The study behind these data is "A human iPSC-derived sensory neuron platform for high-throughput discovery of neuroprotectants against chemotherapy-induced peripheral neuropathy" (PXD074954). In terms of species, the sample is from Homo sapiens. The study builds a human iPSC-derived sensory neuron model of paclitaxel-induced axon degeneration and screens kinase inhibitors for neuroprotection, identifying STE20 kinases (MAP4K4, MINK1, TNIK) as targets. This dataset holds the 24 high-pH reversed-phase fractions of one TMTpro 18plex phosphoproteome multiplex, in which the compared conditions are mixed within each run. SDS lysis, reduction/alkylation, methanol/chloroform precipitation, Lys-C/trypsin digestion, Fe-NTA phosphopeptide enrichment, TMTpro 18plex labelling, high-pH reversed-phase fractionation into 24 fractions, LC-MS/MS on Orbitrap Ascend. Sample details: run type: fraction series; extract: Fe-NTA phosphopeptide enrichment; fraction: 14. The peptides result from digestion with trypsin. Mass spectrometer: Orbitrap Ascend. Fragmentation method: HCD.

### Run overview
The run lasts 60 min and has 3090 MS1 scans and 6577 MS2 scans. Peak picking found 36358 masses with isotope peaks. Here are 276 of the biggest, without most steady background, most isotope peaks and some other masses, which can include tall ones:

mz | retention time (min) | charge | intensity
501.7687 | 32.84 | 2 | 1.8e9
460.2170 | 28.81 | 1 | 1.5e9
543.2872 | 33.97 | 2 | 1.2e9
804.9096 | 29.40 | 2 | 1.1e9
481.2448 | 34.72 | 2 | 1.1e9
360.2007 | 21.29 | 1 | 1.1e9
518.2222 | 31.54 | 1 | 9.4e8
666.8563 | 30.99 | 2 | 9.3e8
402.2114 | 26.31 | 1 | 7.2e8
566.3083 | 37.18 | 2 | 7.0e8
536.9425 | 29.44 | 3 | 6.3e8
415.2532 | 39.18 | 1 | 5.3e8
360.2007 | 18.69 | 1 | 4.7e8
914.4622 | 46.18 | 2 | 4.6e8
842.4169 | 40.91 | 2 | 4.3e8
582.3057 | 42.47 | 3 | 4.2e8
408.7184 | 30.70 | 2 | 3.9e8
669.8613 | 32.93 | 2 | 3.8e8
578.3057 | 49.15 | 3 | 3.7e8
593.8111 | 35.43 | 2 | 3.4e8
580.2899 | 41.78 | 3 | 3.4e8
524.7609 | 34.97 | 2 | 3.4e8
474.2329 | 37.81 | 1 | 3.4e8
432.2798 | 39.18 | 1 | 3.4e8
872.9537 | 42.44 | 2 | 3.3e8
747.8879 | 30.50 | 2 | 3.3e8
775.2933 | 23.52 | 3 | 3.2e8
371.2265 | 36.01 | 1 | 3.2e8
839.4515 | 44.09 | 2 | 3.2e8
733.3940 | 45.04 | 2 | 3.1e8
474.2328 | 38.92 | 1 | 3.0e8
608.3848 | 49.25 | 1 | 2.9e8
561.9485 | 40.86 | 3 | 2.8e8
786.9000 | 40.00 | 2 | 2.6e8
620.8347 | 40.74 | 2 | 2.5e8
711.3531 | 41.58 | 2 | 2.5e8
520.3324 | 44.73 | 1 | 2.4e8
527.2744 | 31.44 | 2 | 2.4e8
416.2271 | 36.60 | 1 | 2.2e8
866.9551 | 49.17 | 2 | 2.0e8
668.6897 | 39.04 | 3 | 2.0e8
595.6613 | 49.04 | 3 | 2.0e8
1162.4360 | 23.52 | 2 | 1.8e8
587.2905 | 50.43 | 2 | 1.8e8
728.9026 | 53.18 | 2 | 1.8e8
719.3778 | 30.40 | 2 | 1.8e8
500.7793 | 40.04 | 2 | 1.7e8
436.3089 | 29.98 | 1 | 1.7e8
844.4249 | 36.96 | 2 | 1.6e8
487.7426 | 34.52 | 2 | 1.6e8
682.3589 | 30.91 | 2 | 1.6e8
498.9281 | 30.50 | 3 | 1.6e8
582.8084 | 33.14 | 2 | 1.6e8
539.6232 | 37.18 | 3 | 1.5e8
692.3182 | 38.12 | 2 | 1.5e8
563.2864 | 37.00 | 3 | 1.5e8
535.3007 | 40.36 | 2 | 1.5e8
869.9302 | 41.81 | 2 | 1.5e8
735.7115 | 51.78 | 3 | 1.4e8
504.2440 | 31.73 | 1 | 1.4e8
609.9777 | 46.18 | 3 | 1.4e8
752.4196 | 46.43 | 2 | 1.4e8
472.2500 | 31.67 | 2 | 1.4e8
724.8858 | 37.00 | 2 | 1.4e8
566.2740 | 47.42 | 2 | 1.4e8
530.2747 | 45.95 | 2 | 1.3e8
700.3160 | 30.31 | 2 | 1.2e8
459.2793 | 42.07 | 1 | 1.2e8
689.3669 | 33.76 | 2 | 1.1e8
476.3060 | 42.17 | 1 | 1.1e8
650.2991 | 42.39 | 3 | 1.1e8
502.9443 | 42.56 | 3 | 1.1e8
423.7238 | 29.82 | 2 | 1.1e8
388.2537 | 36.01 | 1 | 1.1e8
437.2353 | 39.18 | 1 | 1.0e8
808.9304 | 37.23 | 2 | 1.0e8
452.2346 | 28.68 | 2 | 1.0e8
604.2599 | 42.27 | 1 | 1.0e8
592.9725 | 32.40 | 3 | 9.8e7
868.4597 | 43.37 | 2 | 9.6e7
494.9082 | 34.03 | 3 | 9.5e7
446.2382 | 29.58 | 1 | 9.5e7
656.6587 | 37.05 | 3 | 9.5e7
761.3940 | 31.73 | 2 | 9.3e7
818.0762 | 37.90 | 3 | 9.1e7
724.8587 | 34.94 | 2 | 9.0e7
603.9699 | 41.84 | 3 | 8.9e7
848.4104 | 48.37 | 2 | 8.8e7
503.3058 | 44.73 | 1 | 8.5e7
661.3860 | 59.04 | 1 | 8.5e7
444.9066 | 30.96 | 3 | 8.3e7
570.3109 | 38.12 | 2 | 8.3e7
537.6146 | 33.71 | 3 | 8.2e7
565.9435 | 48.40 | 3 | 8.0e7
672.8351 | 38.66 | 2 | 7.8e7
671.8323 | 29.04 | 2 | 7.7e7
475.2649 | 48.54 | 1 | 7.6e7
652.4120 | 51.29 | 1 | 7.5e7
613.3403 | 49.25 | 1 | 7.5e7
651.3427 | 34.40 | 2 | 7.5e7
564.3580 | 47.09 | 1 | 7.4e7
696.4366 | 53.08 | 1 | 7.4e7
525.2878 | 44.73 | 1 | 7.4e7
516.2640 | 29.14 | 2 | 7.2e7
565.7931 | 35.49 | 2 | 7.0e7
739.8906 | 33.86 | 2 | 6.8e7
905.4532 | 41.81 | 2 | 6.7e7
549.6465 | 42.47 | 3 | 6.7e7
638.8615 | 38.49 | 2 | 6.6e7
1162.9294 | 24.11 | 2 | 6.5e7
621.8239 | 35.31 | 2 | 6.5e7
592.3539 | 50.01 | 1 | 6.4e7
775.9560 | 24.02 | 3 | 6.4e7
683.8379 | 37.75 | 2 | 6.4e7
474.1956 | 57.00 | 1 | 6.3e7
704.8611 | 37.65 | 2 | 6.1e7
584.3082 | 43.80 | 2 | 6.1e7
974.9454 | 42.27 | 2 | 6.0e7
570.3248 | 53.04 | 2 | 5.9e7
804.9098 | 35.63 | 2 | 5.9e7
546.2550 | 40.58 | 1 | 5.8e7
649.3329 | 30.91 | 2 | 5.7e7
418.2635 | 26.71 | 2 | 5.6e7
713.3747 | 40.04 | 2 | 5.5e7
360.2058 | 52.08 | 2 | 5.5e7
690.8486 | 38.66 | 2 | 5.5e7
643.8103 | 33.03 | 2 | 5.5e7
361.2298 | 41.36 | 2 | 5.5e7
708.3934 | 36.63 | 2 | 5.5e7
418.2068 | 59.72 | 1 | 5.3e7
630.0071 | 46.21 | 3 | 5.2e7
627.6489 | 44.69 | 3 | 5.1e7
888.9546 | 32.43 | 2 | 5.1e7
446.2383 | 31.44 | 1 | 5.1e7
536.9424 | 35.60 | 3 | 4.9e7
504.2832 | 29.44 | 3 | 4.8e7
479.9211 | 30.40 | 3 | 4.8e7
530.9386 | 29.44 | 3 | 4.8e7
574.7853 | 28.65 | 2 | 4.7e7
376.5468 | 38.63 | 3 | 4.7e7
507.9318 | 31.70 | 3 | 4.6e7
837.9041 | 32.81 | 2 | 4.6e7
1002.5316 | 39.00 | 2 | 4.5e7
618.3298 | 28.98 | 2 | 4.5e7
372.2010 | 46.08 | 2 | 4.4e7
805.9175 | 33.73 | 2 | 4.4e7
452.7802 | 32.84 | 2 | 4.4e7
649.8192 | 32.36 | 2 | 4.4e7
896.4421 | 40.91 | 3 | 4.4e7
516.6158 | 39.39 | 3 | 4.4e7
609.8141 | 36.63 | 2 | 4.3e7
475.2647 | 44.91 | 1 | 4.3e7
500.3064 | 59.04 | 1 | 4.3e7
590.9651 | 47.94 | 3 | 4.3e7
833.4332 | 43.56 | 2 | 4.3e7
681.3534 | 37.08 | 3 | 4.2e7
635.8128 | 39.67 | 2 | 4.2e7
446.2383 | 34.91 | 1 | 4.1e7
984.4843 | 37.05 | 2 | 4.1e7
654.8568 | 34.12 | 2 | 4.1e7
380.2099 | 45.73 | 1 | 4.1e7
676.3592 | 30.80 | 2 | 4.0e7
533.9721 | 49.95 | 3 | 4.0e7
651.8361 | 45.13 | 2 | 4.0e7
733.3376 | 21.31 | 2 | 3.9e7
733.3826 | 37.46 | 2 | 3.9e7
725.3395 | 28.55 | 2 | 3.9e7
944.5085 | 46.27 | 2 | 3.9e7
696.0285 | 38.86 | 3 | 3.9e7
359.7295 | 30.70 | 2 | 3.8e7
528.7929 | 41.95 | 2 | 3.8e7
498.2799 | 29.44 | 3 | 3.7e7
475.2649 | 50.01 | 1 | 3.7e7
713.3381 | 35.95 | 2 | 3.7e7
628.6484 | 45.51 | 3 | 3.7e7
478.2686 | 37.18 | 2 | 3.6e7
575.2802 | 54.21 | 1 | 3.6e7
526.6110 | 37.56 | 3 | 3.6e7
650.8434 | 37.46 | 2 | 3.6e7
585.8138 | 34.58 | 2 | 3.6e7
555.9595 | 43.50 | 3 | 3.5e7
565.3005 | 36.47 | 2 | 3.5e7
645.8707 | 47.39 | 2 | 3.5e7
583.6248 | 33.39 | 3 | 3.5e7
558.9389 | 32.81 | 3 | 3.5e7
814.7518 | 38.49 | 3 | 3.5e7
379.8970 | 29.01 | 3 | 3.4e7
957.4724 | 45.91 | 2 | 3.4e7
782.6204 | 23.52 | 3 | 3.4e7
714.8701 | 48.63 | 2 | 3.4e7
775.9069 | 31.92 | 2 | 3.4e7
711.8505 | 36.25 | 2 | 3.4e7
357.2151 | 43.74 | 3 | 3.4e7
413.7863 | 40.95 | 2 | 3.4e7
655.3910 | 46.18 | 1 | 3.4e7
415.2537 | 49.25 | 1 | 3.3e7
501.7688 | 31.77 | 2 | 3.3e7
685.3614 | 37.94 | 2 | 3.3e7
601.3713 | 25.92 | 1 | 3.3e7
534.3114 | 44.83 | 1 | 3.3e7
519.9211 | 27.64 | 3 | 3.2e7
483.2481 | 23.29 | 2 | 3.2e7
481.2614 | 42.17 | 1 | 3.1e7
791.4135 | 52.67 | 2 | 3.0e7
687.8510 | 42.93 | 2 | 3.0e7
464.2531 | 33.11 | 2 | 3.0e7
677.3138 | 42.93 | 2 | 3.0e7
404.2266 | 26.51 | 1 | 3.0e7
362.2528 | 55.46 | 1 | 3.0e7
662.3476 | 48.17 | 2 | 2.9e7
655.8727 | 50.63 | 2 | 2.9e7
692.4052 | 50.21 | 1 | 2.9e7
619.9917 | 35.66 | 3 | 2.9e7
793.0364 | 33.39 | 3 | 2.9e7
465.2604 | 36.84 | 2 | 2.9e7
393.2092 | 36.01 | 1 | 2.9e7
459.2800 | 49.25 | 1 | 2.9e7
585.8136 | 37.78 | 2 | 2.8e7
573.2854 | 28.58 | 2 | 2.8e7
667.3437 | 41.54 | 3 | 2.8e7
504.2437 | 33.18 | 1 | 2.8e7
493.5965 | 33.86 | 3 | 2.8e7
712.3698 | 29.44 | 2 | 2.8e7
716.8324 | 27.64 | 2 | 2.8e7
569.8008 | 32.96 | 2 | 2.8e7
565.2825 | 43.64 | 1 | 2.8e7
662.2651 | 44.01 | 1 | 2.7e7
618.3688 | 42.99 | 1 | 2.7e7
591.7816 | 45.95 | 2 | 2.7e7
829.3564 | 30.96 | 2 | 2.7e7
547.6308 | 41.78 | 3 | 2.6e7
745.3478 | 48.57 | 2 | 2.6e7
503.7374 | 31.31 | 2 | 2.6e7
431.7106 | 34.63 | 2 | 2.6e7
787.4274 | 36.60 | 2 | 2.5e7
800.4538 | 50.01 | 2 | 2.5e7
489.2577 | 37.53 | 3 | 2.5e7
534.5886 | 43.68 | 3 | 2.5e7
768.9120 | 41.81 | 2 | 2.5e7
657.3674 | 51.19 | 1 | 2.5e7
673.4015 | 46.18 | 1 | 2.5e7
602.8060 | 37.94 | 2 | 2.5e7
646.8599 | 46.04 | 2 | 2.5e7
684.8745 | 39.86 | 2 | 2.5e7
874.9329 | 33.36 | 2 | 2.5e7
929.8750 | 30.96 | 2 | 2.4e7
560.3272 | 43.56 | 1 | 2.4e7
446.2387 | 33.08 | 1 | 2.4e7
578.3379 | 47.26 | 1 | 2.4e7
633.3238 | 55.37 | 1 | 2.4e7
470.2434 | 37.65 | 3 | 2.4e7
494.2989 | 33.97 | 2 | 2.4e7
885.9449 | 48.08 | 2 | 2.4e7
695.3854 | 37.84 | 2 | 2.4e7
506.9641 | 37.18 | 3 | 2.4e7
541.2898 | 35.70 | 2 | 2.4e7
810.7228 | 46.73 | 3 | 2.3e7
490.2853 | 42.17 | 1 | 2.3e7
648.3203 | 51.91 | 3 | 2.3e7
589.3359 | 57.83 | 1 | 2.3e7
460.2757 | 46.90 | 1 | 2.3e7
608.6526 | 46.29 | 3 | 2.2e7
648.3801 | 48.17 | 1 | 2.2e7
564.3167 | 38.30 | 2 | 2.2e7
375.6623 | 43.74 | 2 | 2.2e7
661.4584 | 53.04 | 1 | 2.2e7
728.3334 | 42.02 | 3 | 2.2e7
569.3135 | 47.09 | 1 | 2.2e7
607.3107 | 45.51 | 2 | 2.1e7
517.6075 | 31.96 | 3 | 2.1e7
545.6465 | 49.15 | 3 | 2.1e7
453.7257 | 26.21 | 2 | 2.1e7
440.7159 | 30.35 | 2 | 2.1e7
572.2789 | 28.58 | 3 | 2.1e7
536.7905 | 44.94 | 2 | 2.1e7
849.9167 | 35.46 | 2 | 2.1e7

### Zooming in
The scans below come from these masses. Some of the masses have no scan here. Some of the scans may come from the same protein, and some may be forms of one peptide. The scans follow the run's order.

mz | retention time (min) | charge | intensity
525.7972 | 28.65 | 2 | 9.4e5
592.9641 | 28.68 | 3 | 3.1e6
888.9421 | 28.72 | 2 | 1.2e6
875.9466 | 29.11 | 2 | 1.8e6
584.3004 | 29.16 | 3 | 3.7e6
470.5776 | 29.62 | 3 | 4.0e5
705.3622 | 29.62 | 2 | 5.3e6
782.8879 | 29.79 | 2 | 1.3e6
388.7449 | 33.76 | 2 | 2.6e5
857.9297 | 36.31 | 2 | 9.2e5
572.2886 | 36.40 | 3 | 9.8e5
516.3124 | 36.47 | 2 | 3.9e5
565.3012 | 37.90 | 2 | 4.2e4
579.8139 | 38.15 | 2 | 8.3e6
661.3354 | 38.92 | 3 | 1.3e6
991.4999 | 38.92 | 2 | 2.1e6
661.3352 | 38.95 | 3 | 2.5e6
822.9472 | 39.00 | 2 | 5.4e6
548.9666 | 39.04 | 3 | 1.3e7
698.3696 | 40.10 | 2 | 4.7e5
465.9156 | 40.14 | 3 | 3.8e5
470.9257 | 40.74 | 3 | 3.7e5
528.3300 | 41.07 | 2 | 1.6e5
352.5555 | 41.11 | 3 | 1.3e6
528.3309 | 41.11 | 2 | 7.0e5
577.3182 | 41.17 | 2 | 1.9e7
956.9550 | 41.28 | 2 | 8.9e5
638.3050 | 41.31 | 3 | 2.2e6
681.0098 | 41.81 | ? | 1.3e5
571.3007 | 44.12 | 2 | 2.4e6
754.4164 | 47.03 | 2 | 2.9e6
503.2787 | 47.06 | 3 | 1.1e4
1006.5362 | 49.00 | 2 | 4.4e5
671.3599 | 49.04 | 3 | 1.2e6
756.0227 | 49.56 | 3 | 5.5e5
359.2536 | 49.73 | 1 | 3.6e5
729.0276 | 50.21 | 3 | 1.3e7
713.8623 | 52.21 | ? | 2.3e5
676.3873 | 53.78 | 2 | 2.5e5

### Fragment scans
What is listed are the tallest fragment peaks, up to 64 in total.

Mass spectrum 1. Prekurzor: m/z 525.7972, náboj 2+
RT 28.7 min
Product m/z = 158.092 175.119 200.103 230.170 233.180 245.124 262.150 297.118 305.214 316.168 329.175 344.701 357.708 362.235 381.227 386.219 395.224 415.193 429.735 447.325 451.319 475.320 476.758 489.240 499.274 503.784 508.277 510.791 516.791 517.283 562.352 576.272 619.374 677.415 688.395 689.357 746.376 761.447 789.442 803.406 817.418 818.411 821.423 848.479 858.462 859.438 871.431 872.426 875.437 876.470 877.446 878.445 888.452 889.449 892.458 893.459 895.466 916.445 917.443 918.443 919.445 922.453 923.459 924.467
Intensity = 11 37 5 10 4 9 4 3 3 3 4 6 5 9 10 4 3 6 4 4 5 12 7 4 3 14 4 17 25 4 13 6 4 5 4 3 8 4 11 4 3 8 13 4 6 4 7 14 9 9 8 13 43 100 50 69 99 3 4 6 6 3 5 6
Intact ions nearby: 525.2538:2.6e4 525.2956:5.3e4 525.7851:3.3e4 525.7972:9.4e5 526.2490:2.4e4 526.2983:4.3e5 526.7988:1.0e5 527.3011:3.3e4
Peptide candidates:
#1 [TMTpro]-GISGEQR (probable)
Source protein: NACHT, LRR and PYD domains-containing protein 5 (NLRP5, P59047)
Peak annotations: 175.12 y1 | 516.79 precursor-H2O++ | 562.35 b3 | 475.32 b2 | 158.09 y1-NH3 | 362.24 b1 | 876.47 b6 | 245.12 y4++ | 576.27 y5 | 858.46 b6-H2O | 415.19 y3-NH3 | 447.33 a2 | 848.48 a6 | 517.28 precursor-NH3++ | 489.24 y4 | 619.37 b4 | 689.36 y6 | 305.21 cleaved tag

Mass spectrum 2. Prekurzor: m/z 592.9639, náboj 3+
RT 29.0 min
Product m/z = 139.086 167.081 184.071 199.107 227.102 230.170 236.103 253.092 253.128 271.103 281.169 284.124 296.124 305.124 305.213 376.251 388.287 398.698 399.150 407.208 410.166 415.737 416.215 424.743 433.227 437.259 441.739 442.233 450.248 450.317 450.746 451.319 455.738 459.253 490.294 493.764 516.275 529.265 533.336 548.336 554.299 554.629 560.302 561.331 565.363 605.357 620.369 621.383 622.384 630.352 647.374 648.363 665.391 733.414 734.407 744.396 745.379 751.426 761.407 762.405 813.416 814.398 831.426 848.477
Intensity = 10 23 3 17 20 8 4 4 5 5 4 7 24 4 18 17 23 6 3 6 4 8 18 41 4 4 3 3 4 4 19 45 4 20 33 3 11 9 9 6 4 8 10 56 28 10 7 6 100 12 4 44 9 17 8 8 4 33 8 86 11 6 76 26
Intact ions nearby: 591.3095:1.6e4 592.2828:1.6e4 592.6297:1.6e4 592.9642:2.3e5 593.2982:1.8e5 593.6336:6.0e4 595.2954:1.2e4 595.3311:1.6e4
Peptide candidates:
#1 [TMTpro]-ANASNS[Phospho]PEGNK[TMTpro] (confident)
Source protein: Zinc finger protein 800 (ZNF800, Q2TB10)
Peak annotations: 622.38 y3 | 762.41 b5 | 831.43 b6-H3PO4 | 561.33 b3 | 451.32 y1 | 648.36 b4 | 424.74 y5++ | 751.43 y4 | 490.29 b2 | 565.36 y2 | 848.48 y5 | 227.10 int(PE) | 459.25 y6-H3PO4++ | 305.21 cleaved tag | 733.41 y4-H2O | 376.25 b1 | 199.11 int(PE-CO) | 630.35 b4-H2O | 516.28 y7-H3PO4++ | 605.36 y3-NH3 | 560.30 precursor-H3PO4+++ | 533.34 a3 | 415.74 y5-H2O++ | 744.40 b5-H2O | 734.41 a5 | 284.12 int(PEG) | 620.37 a4 | 548.34 y2-NH3 | 745.38 b5-NH3

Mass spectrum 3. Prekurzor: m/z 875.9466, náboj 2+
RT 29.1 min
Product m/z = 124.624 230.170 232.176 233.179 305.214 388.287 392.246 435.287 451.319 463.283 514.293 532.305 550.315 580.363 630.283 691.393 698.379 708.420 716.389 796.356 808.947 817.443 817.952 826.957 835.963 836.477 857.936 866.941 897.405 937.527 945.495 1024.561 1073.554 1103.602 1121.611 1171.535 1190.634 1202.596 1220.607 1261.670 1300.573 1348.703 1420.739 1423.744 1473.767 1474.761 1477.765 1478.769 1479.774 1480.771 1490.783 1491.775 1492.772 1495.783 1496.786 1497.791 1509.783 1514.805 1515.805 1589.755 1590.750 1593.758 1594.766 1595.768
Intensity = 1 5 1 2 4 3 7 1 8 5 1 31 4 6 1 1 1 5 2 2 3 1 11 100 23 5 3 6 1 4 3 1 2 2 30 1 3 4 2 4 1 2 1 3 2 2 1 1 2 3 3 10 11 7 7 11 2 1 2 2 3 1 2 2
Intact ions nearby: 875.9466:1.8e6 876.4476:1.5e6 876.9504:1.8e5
Peptide candidates:
#1 [TMTpro]-SAS[Phospho]PSTQQEK[TMTpro] (confident)
Source protein: Protein AF-17 (MLLT6, P55198)
Peak annotations: 826.96 precursor-H3PO4++ | 532.31 b3-H3PO4 | 1121.61 y7 | 451.32 y1 | 392.25 b1 | 866.94 precursor-H2O++ | 580.36 y2 | 836.48 y4 | 463.28 b2 | 708.42 y3 | 937.53 y5 | 305.21 cleaved tag | 1202.60 b9-H3PO4 | 1261.67 y9-H3PO4 | 1190.63 y8-H3PO4 | 945.50 b7-H3PO4 | 1103.60 y7-H2O | 1073.55 b8-H3PO4 | 796.36 b5-H2O | 716.39 b5-H3PO4 | 817.44 b6-H3PO4 | 1300.57 b9 | 1024.56 y6 | 630.28 b3 | 897.41 b6-H2O | 435.29 a2 | 1171.54 b8 | 691.39 y3-NH3

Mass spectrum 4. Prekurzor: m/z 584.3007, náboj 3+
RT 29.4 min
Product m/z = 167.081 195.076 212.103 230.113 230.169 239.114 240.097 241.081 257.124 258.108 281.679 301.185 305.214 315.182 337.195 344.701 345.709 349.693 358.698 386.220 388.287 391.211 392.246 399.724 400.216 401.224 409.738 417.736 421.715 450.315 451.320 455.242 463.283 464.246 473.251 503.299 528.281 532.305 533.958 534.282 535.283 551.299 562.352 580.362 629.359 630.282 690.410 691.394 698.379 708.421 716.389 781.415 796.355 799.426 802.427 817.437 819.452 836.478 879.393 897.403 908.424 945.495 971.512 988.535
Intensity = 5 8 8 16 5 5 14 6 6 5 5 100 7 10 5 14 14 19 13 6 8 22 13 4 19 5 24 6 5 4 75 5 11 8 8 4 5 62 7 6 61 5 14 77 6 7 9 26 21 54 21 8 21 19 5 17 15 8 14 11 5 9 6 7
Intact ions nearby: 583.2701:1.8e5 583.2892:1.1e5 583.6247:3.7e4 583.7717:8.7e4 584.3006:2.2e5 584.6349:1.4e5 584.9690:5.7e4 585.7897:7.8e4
Same neutral mass as scan 3, at another charge and at about the same time. Recurring here: scan 3's b1, b2, b3, y1, y2, y3 and y4.
Peptide candidates:
#1 [TMTpro]-SAS[Phospho]PSTQQEK[TMTpro] (confident)
Source protein: Protein AF-17 (MLLT6, P55198)
Peak annotations: 580.36 y2 | 451.32 y1 | 532.31 b3-H3PO4 | 708.42 y3 | 691.39 y3-NH3 | 409.74 y4-H2O++ | 716.39 b5-H3PO4 | 796.36 b5-H2O | 817.44 b6-H3PO4 | 230.11 int(TQ) | 819.45 y4-NH3 | 562.35 y2-H2O | 240.10 int(QE-H2O) | 345.71 y3-H2O++ | 392.25 b1 | 463.28 b2 | 897.40 b6-H2O | 690.41 y3-H2O | 945.50 b7-H3PO4 | 212.10 int(TQ-H2O) | 836.48 y4 | 305.21 cleaved tag | 630.28 b3 | 629.36 b4-H3PO4 | 257.12 int(QQ) | 281.68 y2-H2O++ | 258.11 int(QE)

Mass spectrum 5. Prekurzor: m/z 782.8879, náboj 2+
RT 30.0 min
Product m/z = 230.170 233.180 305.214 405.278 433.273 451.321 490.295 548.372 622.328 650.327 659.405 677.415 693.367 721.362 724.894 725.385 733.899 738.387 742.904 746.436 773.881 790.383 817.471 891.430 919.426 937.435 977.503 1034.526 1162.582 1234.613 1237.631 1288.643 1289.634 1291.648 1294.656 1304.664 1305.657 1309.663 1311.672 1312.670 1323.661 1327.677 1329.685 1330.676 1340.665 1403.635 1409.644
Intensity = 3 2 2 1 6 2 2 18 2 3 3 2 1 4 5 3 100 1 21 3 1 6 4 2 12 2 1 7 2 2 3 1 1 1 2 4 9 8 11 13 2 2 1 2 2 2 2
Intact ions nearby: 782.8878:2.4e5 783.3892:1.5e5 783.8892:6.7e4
Peptide candidates:
#1 [TMTpro]-QGC[Carbamidomethyl]AS[Phospho]EPK[TMTpro] (confident)
Source protein: Transcription factor HIVEP2 (HIVEP2, P31629)
Peak annotations: 733.90 precursor-H3PO4++ | 548.37 y2 | 919.43 b6-H3PO4 | 1034.53 y7-H3PO4 | 433.27 b1 | 790.38 b5-H3PO4 | 721.36 b4 | 817.47 y5-H3PO4 | 650.33 b3 | 746.44 y4-H3PO4 | 659.41 y3-H2O | 622.33 a3 | 305.21 cleaved tag | 677.42 y3 | 451.32 y1 | 490.30 b2 | 773.88 precursor-H2O++ | 977.50 y6-H3PO4 | 693.37 a4 | 405.28 a1

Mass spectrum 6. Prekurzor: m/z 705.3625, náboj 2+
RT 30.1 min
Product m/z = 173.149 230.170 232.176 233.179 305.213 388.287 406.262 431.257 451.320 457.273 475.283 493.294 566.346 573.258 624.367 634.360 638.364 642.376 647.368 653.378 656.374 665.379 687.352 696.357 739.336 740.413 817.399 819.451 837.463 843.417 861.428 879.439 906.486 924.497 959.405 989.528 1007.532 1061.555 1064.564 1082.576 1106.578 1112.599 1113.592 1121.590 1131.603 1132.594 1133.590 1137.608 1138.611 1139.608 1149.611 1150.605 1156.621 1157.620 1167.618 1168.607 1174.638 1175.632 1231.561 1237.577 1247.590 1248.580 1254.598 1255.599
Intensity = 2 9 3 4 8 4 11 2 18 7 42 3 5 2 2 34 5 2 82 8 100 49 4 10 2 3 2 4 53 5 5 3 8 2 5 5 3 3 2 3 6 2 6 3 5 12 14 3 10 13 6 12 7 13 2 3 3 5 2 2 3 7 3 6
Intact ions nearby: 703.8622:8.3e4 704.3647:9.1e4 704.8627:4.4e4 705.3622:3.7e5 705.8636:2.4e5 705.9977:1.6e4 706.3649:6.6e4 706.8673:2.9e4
Peptide candidates:
#1 [TMTpro]-TS[Phospho]PSSDK[TMTpro] (confident)
Source protein: Vitamin K-dependent gamma-carboxylase (GGCX, P38435)
Peak annotations: 656.37 precursor-H3PO4++ | 837.46 y5 | 475.28 b2-H3PO4 | 451.32 y1 | 406.26 b1 | 696.36 precursor-H2O++ | 906.49 y6-H3PO4 | 305.21 cleaved tag | 653.38 y3 | 861.43 b6-H3PO4 | 566.35 y2 | 959.41 b6 | 819.45 y5-H2O | 740.41 y4 | 739.34 b4-H2O | 573.26 b2

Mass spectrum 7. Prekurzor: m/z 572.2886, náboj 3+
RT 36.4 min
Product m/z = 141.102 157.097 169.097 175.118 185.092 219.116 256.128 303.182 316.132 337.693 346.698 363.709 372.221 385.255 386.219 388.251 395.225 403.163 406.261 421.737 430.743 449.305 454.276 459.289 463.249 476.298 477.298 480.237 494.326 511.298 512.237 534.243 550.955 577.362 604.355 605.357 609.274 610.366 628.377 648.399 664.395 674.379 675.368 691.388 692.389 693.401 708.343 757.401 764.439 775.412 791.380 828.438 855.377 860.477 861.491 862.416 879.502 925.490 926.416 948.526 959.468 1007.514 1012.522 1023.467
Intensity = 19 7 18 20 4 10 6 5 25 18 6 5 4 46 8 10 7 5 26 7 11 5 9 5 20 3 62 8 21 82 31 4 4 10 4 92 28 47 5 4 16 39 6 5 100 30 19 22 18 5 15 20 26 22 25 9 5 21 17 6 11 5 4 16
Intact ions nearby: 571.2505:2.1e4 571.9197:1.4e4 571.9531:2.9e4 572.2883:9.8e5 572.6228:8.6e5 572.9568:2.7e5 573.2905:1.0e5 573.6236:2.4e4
Peptide candidates:
#1 [TMTpro]-TAQSPAM[Oxidation]VGS[Phospho]PIR (confident)
Source protein: Transcription initiation factor TFIID subunit 3 (TAF3, Q5VWG9)
Peak annotations: 692.39 b4 | 605.36 b3 | 511.30 y5-H3PO4 | 477.30 b2 | 610.37 y6-H3PO4 | 385.26 y3 | 674.38 b4-H2O | 512.24 y9++ | 609.27 y5 | 406.26 b1 | 855.38 y7 | 316.13 int(PAM[Oxidation]) | 860.48 b6 | 757.40 y7-H3PO4 | 925.49 y9-H3PO4 | 175.12 y1 | 463.25 y9-H3PO4++ | 828.44 y8-H3PO4 | 708.34 y6 | 141.10 int(PA-CO) | 169.10 int(PA) | 926.42 y8 | 664.40 a4 | 1023.47 y9 | 791.38 y7-CH4SO | 959.47 y9-CH4SO | 577.36 a3 | 862.42 y8-CH4SO | 454.28 y4-H3PO4 | 480.24 y9-CH4SO++ | 157.10 int(VG) | 675.37 b4-NH3 | 256.13 int(SPA) | 459.29 b2-H2O | 403.16 int(SPAM[Oxidation]) | 449.31 a2 | 1007.51 b7 | 534.24 y4-H2O | 1012.52 y10-H3PO4 | 185.09 int(SP) | 550.96 precursor-CH4SO+++

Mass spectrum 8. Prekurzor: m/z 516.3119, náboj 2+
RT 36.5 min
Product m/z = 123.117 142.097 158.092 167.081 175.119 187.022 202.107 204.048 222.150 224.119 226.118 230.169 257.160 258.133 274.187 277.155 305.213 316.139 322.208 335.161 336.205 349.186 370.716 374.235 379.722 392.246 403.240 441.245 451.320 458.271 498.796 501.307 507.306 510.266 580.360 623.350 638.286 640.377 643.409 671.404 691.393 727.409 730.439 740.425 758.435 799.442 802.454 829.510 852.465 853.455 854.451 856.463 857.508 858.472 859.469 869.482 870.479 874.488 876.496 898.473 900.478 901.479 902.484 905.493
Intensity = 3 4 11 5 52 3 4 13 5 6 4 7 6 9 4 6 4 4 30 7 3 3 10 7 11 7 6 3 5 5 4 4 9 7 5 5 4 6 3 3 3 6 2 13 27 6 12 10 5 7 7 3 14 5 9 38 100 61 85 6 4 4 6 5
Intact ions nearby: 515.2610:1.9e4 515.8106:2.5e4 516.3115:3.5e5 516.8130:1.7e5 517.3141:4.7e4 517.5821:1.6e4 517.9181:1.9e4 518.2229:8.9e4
Peptide candidates:
#1 [TMTpro]-SLS[Dehydrated]PSVR (probable)
Source protein: Rho guanine nucleotide exchange factor 17 (ARHGEF17, Q96PE2)
Peak annotations: 175.12 y1 | 758.44 b5 | 857.51 b6 | 740.43 b5-H2O | 158.09 y1-NH3 | 829.51 a6 | 507.31 precursor-H2O++ | 392.25 b1 | 510.27 y5-NH3 | 257.16 y2-NH3 | 640.38 y6 | 458.27 y4 | 623.35 y6-NH3 | 274.19 y2 | 305.21 cleaved tag | 441.25 y4-NH3 | 643.41 a4 | 671.40 b4 | 730.44 a5

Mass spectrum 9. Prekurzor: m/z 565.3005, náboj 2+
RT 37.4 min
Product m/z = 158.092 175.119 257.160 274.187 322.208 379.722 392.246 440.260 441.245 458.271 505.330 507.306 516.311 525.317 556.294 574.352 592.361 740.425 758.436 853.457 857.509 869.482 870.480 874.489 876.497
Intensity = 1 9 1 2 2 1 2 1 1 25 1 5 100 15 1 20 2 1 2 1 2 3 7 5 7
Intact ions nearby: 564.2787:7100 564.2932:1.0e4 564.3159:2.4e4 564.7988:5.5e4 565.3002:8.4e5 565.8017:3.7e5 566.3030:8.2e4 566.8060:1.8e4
Compared with scan 8, the neutral mass is about 97.98 Da heavier. The peaks in common include that scan's b1, y1, y2 and y4.
Peptide candidates:
#1 [TMTpro]-SLS[Phospho]PSVR (confident)
Source protein: Rho guanine nucleotide exchange factor 17 (ARHGEF17, Q96PE2)
Peak annotations: 516.31 precursor-H3PO4++ | 458.27 y4 | 574.35 b3-H3PO4 | 175.12 y1 | 758.44 b5-H3PO4 | 274.19 y2 | 392.25 b1 | 857.51 b6-H3PO4 | 556.29 precursor-H2O++ | 440.26 y4-H2O | 158.09 y1-NH3 | 505.33 b2 | 441.25 y4-NH3 | 257.16 y2-NH3

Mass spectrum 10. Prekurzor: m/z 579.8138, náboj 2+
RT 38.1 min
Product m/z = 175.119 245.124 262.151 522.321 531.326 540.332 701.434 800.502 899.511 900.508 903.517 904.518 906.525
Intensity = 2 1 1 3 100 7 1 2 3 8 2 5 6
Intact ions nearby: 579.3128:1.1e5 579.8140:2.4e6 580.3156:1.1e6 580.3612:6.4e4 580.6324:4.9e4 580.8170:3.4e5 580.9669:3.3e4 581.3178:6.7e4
Peptide candidates:
#1 [TMTpro]-AAAS[Phospho]LVSR (probable)
Source protein: Ral GTPase-activating protein subunit alpha-1 (RALGAPA1, Q6GYQ0)
Peak annotations: 175.12 y1 | 245.12 y2-NH3 | 262.15 y2

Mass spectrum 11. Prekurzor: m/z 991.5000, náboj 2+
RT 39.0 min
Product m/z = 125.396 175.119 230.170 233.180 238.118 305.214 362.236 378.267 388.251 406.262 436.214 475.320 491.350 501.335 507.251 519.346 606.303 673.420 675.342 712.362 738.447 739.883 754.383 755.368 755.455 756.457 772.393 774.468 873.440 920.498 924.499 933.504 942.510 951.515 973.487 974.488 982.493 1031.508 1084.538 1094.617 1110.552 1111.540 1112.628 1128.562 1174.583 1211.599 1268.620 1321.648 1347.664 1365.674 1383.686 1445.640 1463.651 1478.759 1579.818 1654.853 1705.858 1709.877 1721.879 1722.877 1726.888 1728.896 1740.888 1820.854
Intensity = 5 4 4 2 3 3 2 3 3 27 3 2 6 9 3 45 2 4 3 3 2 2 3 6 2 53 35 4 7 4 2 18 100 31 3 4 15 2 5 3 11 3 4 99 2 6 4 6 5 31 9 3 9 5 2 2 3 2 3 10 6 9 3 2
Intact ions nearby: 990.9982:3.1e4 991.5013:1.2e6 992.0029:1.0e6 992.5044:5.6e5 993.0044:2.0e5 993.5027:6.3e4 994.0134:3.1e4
Peptide candidates:
#1 [TMTpro]-TLPGT[Phospho]PGTTPPAASSSR (confident)
Source protein: Dystrophia myotonica WD repeat-containing protein (DMWD, Q09019)
Peak annotations: 942.51 precursor-H3PO4++ | 1128.56 y12 | 756.46 b5-H3PO4 | 519.35 b2 | 772.39 y8 | 1365.67 y15-H3PO4 | 406.26 b1 | 982.49 precursor-H2O++ | 1110.55 y12-H2O | 501.34 b2-H2O | 1463.65 y15 | 873.44 y9 | 491.35 a2 | 755.37 y8-NH3 | 1211.60 y13-H3PO4 | 1478.76 y16-H3PO4 | 1112.63 b9-H3PO4 | 1268.62 y14-H3PO4 | 175.12 y1 | 974.49 y10 | 673.42 b4 | 754.38 y8-H2O | 1111.54 y12-NH3 | 1445.64 y15-H2O | 378.27 a1 | 305.21 cleaved tag | 436.21 y4 | 675.34 y7 | 507.25 y5 | 606.30 y13-H3PO4++ | 739.88 y16-H3PO4++ | 1031.51 y11

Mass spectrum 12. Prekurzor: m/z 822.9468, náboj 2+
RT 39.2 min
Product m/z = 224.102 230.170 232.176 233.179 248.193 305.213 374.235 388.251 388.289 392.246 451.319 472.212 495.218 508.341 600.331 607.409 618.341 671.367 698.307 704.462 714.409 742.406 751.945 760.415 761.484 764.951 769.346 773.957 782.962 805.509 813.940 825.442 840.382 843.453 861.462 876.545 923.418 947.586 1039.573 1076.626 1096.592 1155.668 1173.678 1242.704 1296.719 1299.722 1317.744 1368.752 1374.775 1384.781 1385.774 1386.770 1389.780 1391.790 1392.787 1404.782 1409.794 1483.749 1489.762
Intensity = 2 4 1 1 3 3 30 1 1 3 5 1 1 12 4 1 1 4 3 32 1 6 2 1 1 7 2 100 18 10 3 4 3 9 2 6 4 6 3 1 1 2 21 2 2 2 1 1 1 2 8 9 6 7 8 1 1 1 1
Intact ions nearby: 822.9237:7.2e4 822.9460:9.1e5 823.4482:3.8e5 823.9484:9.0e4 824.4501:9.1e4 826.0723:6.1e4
Peptide candidates:
#1 [TMTpro]-S[Phospho]PEAATPVGK[TMTpro] (confident)
Source protein: Protein TASOR 2 (TASOR2, Q5VWN6)
Peak annotations: 773.96 precursor-H3PO4++ | 704.46 y4 | 1173.68 y9 | 508.34 y2 | 805.51 y5 | 843.45 b6-H3PO4 | 947.59 y7 | 742.41 b5-H3PO4 | 876.55 y6 | 451.32 y1 | 600.33 b3-H3PO4 | 923.42 b6-H2O | 671.37 b4-H3PO4 | 305.21 cleaved tag | 1039.57 b8-H3PO4 | 813.94 precursor-H2O++ | 698.31 b3 | 840.38 b5 | 1155.67 y9-H2O | 769.35 b4 | 472.21 b1 | 1096.59 b9-H3PO4 | 607.41 y3 | 1076.63 y8

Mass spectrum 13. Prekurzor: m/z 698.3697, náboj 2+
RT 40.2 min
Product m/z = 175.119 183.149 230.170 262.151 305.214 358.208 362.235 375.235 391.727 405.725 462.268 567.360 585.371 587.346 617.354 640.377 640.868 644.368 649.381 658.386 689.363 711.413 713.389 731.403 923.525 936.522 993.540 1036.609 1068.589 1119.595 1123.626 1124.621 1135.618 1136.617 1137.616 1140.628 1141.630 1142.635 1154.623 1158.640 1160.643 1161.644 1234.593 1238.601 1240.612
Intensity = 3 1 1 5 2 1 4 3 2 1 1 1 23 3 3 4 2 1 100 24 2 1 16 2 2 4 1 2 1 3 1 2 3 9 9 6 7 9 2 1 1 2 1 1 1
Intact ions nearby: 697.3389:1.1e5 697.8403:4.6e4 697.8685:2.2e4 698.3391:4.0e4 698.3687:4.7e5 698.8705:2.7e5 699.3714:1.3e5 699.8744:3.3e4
Peptide candidates:
#1 [TMTpro]-GPQGS[Phospho]PLLSR (confident)
Source protein: Centrosomal protein of 192 kDa (CEP192, Q8TEP8)
Peak annotations: 649.38 precursor-H3PO4++ | 585.37 y5 | 713.39 b5-H3PO4 | 262.15 y2 | 362.24 b1 | 936.52 y9-H3PO4 | 175.12 y1 | 587.35 b3 | 375.24 y3 | 689.36 precursor-H2O++ | 923.53 b7-H3PO4 | 1036.61 b8-H3PO4 | 305.21 cleaved tag | 711.41 y7-H3PO4 | 358.21 y3-NH3 | 644.37 b4 | 567.36 y5-H2O

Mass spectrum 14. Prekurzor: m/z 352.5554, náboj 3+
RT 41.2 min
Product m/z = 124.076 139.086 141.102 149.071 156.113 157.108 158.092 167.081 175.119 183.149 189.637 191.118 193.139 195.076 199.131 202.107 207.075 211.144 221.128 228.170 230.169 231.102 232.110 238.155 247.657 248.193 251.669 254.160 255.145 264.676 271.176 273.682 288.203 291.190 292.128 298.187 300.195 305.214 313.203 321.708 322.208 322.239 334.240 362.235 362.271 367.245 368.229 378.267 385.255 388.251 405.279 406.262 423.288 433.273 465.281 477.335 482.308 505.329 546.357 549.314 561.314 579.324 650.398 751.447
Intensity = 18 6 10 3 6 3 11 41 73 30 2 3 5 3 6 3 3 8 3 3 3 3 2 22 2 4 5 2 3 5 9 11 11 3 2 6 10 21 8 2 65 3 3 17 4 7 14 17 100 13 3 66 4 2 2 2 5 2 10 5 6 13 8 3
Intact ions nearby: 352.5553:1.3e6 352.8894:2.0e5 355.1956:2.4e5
Peptide candidates:
#1 [TMTpro]-TVS[Dehydrated]PPIR (probable)
Source protein: LIM domain and actin-binding protein 1 (LIMA1, Q9UHB6)
Peak annotations: 385.26 y3 | 175.12 y1 | 406.26 b1 | 167.08 int(S[Dehydrated]P) | 183.15 int(PI-CO) | 305.21 cleaved tag | 378.27 a1 | 368.23 y3-NH3 | 158.09 y1-NH3 | 288.20 y2 | 546.36 a3 | 271.18 y2-NH3 | 211.14 int(PI) | 650.40 y6 | 367.25 y3-H2O | 139.09 int(S[Dehydrated]P-CO) | 482.31 y4 | 157.11 y1-H2O | 149.07 int(S[Dehydrated]P-H2O) | 477.34 a2 | 505.33 b2 | 465.28 y4-NH3

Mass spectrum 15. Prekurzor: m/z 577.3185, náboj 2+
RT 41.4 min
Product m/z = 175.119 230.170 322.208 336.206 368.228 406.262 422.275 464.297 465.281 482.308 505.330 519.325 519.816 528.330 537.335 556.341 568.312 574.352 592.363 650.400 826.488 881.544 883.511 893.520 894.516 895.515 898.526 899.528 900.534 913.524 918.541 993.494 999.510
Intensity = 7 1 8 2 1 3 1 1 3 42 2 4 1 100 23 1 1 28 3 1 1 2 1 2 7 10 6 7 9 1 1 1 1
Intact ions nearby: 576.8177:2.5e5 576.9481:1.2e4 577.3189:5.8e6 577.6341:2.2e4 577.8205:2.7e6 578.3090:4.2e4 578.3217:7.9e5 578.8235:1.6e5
Relative to scan 14, this peptide measures about 97.98 Da heavier. The peaks in common include scan 14's b1, b2, y1 and y4.
Peptide candidates:
#1 [TMTpro]-TVS[Phospho]PPIR (confident)
Source protein: LIM domain and actin-binding protein 1 (LIMA1, Q9UHB6)
Peak annotations: 528.33 precursor-H3PO4++ | 482.31 y4 | 574.35 b3-H3PO4 | 175.12 y1 | 406.26 b1 | 465.28 y4-NH3 | 881.54 b6-H3PO4 | 505.33 b2 | 568.31 precursor-H2O++ | 464.30 y4-H2O | 368.23 y3-NH3 | 650.40 y6-H3PO4

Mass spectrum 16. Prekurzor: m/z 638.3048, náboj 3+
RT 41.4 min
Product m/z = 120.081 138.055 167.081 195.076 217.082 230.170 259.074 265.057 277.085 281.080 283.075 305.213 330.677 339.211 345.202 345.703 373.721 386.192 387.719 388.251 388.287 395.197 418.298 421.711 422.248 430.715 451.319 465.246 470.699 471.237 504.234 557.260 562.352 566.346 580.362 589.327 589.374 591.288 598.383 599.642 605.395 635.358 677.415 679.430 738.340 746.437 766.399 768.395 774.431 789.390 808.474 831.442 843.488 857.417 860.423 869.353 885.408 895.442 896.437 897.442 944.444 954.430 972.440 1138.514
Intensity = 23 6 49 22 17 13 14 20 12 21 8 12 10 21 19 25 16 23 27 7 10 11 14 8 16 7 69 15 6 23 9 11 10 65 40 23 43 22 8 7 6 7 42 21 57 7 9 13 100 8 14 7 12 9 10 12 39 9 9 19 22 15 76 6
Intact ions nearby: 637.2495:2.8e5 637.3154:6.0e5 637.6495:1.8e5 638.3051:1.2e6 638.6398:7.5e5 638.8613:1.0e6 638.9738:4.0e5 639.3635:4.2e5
Peptide candidates:
#1 [TMTpro]-C[Carbamidomethyl]TGDFSPS[Phospho]PEK[TMTpro] (confident)
Source protein: Protein TASOR 2 (TASOR2, Q5VWN6)
Peak annotations: 972.44 b6 | 451.32 y1 | 738.34 b4 | 677.42 y3 | 580.36 y2 | 885.41 b5 | 471.24 y5++ | 120.08 Imm-F | 944.44 a6 | 339.21 y3++ | 373.72 y4-H3PO4++ | 422.25 y5-H3PO4++ | 954.43 b6-H2O | 465.25 b1 | 843.49 y5-H3PO4 | 305.21 cleaved tag | 562.35 y2-H2O | 857.42 a5 | 746.44 y4-H3PO4 | 1138.51 b8-H3PO4

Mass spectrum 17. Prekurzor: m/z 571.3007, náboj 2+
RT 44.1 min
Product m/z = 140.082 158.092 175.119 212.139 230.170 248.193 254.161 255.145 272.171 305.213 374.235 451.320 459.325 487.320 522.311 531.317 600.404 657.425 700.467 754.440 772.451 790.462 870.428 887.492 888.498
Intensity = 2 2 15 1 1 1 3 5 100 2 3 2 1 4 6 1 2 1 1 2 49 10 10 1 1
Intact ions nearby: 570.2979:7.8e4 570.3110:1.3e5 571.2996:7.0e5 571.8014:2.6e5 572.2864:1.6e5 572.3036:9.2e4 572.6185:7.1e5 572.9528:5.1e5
Peptide candidates:
#1 [TMTpro]-S[Phospho]LLGDPR (confident)
Source protein: Junction-mediating and -regulatory protein (JMY, Q8N9B5)
Peak annotations: 272.17 y2 | 772.45 b5-H3PO4 | 175.12 y1 | 870.43 b5 | 522.31 precursor-H3PO4++ | 255.15 y2-NH3 | 487.32 b2-H3PO4 | 254.16 y2-H2O | 600.40 b3-H3PO4 | 305.21 cleaved tag | 158.09 y1-NH3 | 657.43 b4-H3PO4

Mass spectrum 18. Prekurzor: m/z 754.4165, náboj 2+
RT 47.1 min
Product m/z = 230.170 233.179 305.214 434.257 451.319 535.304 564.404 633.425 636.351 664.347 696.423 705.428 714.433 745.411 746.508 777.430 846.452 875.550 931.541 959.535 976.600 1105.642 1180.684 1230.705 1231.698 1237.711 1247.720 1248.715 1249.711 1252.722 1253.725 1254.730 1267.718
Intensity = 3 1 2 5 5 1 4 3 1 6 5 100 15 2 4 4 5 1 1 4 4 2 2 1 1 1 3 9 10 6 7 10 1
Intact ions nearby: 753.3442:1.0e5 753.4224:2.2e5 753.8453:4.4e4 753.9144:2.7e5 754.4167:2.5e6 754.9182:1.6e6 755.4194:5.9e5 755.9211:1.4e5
Peptide candidates:
#1 [TMTpro]-ETEIS[Phospho]LK[TMTpro] (probable)
Source protein: PC4 and SFRS1-interacting protein (PSIP1, O75475) (or a close relative)
Peak annotations: 705.43 precursor-H3PO4++ | 664.35 b3 | 846.45 b5-H3PO4 | 434.26 b1 | 451.32 y1 | 976.60 y6-H3PO4 | 777.43 b4 | 959.54 b6-H3PO4 | 746.51 y4-H3PO4 | 564.40 y2 | 633.43 y3-H3PO4 | 305.21 cleaved tag | 745.41 precursor-H2O++ | 535.30 b2 | 636.35 a3 | 875.55 y5-H3PO4

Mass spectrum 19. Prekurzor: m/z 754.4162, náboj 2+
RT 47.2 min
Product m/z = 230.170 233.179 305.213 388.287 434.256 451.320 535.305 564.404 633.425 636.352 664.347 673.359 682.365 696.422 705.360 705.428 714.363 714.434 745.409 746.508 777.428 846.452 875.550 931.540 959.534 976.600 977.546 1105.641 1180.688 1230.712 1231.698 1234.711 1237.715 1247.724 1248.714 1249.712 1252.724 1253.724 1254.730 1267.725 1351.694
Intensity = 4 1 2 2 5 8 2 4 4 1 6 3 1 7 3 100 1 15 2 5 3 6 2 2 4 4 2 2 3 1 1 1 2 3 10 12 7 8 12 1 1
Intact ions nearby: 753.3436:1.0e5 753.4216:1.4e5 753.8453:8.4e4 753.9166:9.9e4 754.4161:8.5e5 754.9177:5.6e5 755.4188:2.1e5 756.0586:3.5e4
Same precursor as scan 18 and at about the same time. Shared peaks include scan 18's b1, b2, b3, b4, y1 and y2.
Peptide candidates:
#1 [TMTpro]-ETEIS[Phospho]LK[TMTpro] (probable)
Source protein: PC4 and SFRS1-interacting protein (PSIP1, O75475) (or a close relative)
Peak annotations: 705.43 precursor-H3PO4++ | 451.32 y1 | 664.35 b3 | 846.45 b5-H3PO4 | 434.26 b1 | 746.51 y4-H3PO4 | 633.43 y3-H3PO4 | 959.53 b6-H3PO4 | 976.60 y6-H3PO4 | 564.40 y2 | 777.43 b4 | 305.21 cleaved tag | 745.41 precursor-H2O++ | 535.31 b2 | 875.55 y5-H3PO4 | 636.35 a3

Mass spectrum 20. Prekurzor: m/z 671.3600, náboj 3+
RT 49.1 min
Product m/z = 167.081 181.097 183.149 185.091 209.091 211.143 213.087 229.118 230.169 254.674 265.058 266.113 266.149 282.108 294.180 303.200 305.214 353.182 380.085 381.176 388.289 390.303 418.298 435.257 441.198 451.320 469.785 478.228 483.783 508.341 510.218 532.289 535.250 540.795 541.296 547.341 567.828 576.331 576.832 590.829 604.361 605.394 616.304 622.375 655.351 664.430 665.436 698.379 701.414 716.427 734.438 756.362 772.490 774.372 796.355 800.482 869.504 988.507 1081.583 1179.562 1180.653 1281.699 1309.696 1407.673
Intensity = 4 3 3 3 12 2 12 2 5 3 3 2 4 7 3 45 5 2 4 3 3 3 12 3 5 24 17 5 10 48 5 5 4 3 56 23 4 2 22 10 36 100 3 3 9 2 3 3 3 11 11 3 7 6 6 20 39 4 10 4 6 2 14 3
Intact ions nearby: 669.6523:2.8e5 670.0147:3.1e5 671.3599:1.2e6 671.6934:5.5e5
Peptide candidates:
#1 [TMTpro]-LEGPVS[Phospho]PDVEPGK[TMTpro] (confident)
Source protein: Histone-lysine N-methyltransferase 2D (KMT2D, O14686)
Peak annotations: 605.39 y3 | 508.34 y2 | 303.20 y3++ | 869.50 b6-H3PO4 | 604.36 b3 | 451.32 y1 | 547.34 b2 | 800.48 b5 | 1309.70 b10-H3PO4 | 213.09 int(PD) | 418.30 b1 | 716.43 y4-H2O | 734.44 y4 | 1081.58 b8-H3PO4 | 772.49 a5 | 1180.65 b9-H3PO4 | 305.21 cleaved tag | 441.20 int(PDVE) | 1179.56 b8 | 380.09 int(S[Phospho]PD) | 265.06 int(S[Phospho]P) | 701.41 b4 | 254.67 y2++ | 390.30 a1 | 185.09 int(PD-CO) | 1407.67 b10 | 229.12 int(VE)

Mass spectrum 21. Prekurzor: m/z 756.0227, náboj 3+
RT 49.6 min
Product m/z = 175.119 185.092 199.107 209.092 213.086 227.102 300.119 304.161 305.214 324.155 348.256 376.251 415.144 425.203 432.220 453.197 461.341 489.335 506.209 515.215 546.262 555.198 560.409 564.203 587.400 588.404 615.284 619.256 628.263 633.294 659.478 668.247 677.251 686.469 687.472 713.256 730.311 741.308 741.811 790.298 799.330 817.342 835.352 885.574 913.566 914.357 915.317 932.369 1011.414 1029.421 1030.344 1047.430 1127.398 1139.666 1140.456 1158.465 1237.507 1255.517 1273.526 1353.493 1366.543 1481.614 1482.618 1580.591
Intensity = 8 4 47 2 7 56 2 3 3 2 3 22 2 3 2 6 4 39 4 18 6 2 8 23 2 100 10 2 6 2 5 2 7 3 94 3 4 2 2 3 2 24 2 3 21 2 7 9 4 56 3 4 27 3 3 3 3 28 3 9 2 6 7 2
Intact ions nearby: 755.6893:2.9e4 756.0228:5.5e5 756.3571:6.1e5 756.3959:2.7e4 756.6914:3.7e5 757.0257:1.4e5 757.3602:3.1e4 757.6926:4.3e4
Peptide candidates:
#1 [TMTpro]-ALVVPEPEPDSDS[Phospho]NQER (probable)
Source protein: E3 ubiquitin-protein ligase BRE1A (RNF20, Q5VTR2)
Peak annotations: 588.40 b3 | 687.47 b4 | 1029.42 y9-H3PO4 | 227.10 int(PE) | 199.11 int(PE-CO) | 489.34 b2 | 1255.52 y11-H3PO4 | 1127.40 y9 | 817.34 y7-H3PO4 | 564.20 y9++ | 376.25 b1 | 913.57 b6 | 515.22 y9-H3PO4++ | 615.28 y5-H3PO4 | 932.37 y8-H3PO4 | 1353.49 y11 | 175.12 y1 | 560.41 a3 | 677.25 y11++ | 915.32 y7 | 213.09 int(PD) | 1482.62 y13-H3PO4 isotope | 546.26 y4 | 1481.61 y13-H3PO4 | 453.20 int(PEPE) | 628.26 y11-H3PO4++ | 659.48 a4 | 730.31 y6-H3PO4 | 185.09 int(PD-CO) | 461.34 a2 | 348.26 a1 | 1158.47 y10-H3PO4 | 1030.34 y8 | 713.26 y5 | 1139.67 b8 | 304.16 y2 | 790.30 y13++ | 305.21 cleaved tag | 885.57 a6 | 432.22 y3 | 668.25 y11-H2O++ | 555.20 y9-H2O++ | 415.14 int(PDSD) | 209.09 int(PE-H2O) | 300.12 int(PDS) | 741.81 y13-H3PO4++ isotope | 324.16 int(PEP) | 741.31 y13-H3PO4++

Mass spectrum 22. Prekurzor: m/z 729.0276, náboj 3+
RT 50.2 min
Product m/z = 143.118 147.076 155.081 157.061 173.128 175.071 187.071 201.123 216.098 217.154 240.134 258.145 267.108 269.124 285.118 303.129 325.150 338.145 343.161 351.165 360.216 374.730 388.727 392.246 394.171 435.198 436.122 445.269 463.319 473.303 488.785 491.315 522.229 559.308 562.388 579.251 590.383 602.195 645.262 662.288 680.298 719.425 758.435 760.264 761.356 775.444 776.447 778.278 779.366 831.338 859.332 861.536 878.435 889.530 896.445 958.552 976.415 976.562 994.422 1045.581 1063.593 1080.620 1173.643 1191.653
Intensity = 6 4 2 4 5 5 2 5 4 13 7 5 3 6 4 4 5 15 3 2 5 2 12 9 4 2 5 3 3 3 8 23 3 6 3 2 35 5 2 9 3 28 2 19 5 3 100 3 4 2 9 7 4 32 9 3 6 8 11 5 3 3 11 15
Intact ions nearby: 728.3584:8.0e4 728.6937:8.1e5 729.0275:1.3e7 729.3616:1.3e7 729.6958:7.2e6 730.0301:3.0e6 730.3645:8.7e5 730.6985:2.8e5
Peptide candidates:
#1 [TMTpro]-SVVEGISSQPGNS[Phospho]PSGTVV (probable)
Source protein: Dystrophia myotonica WD repeat-containing protein (DMWD, Q09019)
Peak annotations: 776.45 b5 | 590.38 b3 | 889.53 b6 | 719.43 b4 | 491.32 b2 | 1191.65 b9 | 217.15 y2 | 1173.64 b9-H2O | 994.42 y10 | 392.25 b1 | 896.45 y10-H3PO4 | 976.56 b7 | 861.54 a6 | 240.13 int(GIS-H2O) | 269.12 int(PGN) | 559.31 y6 | 976.42 y10-H2O | 201.12 int(IS) | 175.07 int(SS) | 258.15 int(GIS) | 436.12 int(PGNS[Phospho]) | 1045.58 b8-H2O | 173.13 int(IS-CO) | 303.13 int(SSQ) | 157.06 int(SS-H2O) | 147.08 int(SS-CO) | 285.12 int(SSQ-H2O) | 216.10 int(SQ) | 958.55 b7-H2O | 562.39 a3 | 1063.59 b8 | 463.32 a2 | 473.30 b2-H2O | 343.16 int(PSGT) | 758.44 b5-H2O | 187.07 int(EG) | 155.08 int(PG)

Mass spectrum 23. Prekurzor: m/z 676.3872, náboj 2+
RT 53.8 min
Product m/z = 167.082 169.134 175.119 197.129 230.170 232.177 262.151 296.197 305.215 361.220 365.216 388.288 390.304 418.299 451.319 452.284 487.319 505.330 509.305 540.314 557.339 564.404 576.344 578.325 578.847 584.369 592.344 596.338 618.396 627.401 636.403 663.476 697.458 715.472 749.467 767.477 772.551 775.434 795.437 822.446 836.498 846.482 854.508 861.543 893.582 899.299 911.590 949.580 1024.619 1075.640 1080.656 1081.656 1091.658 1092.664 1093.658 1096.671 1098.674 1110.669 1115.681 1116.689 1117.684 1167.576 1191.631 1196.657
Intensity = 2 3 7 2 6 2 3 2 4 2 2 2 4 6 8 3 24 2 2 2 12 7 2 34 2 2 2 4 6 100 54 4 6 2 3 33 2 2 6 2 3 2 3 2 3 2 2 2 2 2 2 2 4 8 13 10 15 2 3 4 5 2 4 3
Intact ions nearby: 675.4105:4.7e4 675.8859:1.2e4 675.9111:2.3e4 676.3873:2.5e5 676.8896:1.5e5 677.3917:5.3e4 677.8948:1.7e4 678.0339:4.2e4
Peptide candidates:
#1 [TMTpro]-LS[Phospho]PLPVVSR (confident)
Source protein: Histone-lysine N-methyltransferase 2D (KMT2D, O14686)
Peak annotations: 627.40 precursor-H3PO4++ | 767.48 y7 | 487.32 b2-H3PO4 | 557.34 y5 | 175.12 y1 | 418.30 b1 | 697.46 b4-H3PO4 | 795.44 b4 | 390.30 a1 | 305.22 cleaved tag | 836.50 y8-H3PO4 | 169.13 int(PV-CO) | 262.15 y2 | 893.58 b6-H3PO4 | 749.47 y7-H2O | 296.20 int(PVV) | 197.13 int(PV) | 540.31 y5-NH3 | 584.37 b3-H3PO4 | 361.22 y3

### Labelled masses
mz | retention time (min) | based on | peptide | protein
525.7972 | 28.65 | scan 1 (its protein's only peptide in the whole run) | [TMTpro]-GISGEQR | NLRP5 (rests on one peptide)
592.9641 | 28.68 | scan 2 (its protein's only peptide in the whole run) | [TMTpro]-ANASNS[Phospho]PEGNK[TMTpro] | ZNF800 (rests on one peptide)
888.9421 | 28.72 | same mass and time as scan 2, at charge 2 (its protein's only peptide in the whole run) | [TMTpro]-ANASNS[Phospho]PEGNK[TMTpro] | ZNF800 (rests on one peptide)
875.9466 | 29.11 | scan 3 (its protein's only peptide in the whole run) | [TMTpro]-SAS[Phospho]PSTQQEK[TMTpro] | MLLT6 (rests on one peptide)
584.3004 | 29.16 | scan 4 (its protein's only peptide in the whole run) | [TMTpro]-SAS[Phospho]PSTQQEK[TMTpro] | MLLT6 (rests on one peptide)
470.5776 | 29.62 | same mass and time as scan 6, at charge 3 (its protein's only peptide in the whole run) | [TMTpro]-TS[Phospho]PSSDK[TMTpro] | GGCX (rests on one peptide)
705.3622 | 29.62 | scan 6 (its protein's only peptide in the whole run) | [TMTpro]-TS[Phospho]PSSDK[TMTpro] | GGCX (rests on one peptide)
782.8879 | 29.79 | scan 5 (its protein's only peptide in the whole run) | [TMTpro]-QGC[Carbamidomethyl]AS[Phospho]EPK[TMTpro] | HIVEP2 (rests on one peptide)
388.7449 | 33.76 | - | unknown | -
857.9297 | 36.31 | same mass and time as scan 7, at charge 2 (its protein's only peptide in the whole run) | [TMTpro]-TAQSPAM[Oxidation]VGS[Phospho]PIR | TAF3 (rests on one peptide)
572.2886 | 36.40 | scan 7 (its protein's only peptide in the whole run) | [TMTpro]-TAQSPAM[Oxidation]VGS[Phospho]PIR | TAF3 (rests on one peptide)
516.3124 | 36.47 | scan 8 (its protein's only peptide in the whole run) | [TMTpro]-SLS[Dehydrated]PSVR | ARHGEF17 (rests on one peptide)
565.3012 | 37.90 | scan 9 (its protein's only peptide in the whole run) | [TMTpro]-SLS[Phospho]PSVR | ARHGEF17 (rests on one peptide)
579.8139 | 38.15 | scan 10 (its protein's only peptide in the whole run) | [TMTpro]-AAAS[Phospho]LVSR | RALGAPA1 (rests on one peptide)
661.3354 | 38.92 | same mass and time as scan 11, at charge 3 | [TMTpro]-TLPGT[Phospho]PGTTPPAASSSR | DMWD
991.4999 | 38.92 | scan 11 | [TMTpro]-TLPGT[Phospho]PGTTPPAASSSR | DMWD
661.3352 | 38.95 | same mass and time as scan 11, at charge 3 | [TMTpro]-TLPGT[Phospho]PGTTPPAASSSR | DMWD
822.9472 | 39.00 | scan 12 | [TMTpro]-S[Phospho]PEAATPVGK[TMTpro] | TASOR2
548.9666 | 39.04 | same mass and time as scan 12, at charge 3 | [TMTpro]-S[Phospho]PEAATPVGK[TMTpro] | TASOR2
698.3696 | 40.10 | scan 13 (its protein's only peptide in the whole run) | [TMTpro]-GPQGS[Phospho]PLLSR | CEP192 (rests on one peptide)
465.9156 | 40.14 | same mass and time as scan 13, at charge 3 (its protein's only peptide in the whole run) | [TMTpro]-GPQGS[Phospho]PLLSR | CEP192 (rests on one peptide)
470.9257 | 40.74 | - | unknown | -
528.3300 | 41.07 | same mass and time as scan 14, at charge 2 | [TMTpro]-TVS[Dehydrated]PPIR | LIMA1
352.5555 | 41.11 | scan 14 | [TMTpro]-TVS[Dehydrated]PPIR | LIMA1
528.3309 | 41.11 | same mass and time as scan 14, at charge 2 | [TMTpro]-TVS[Dehydrated]PPIR | LIMA1
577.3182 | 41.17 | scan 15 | [TMTpro]-TVS[Phospho]PPIR | LIMA1
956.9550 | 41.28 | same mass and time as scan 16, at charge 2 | [TMTpro]-C[Carbamidomethyl]TGDFSPS[Phospho]PEK[TMTpro] | TASOR2
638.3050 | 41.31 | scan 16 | [TMTpro]-C[Carbamidomethyl]TGDFSPS[Phospho]PEK[TMTpro] | TASOR2
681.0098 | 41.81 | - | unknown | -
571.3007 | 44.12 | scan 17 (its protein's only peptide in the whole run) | [TMTpro]-S[Phospho]LLGDPR | JMY (rests on one peptide)
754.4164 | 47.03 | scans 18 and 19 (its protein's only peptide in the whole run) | [TMTpro]-ETEIS[Phospho]LK[TMTpro] | PSIP1 (or a close relative) (rests on one peptide)
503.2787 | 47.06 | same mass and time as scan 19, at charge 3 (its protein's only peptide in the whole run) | [TMTpro]-ETEIS[Phospho]LK[TMTpro] | PSIP1 (or a close relative) (rests on one peptide)
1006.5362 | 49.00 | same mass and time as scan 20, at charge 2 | [TMTpro]-LEGPVS[Phospho]PDVEPGK[TMTpro] | KMT2D
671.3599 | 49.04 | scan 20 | [TMTpro]-LEGPVS[Phospho]PDVEPGK[TMTpro] | KMT2D
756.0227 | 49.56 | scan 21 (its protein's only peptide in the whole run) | [TMTpro]-ALVVPEPEPDSDS[Phospho]NQER | RNF20 (rests on one peptide)
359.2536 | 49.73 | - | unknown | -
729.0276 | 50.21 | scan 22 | [TMTpro]-SVVEGISSQPGNS[Phospho]PSGTVV | DMWD
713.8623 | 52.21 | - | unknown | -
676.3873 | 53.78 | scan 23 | [TMTpro]-LS[Phospho]PLPVVSR | KMT2D

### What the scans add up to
- Scans 11 and 22: 2 peptides of Dystrophia myotonica WD repeat-containing protein (DMWD, Q09019). These scans cover residues 461-477 and 656-674 of its 674 residues.
- Scans 12 and 16: 2 peptides of Protein TASOR 2 (TASOR2, Q5VWN6). These scans cover residues 685-694 and 1534-1544 of its 2430 residues.
- Scans 20 and 23: 2 peptides of Histone-lysine N-methyltransferase 2D (KMT2D, O14686). These scans cover residues 653-661 and 1666-1678 of its 5537 residues.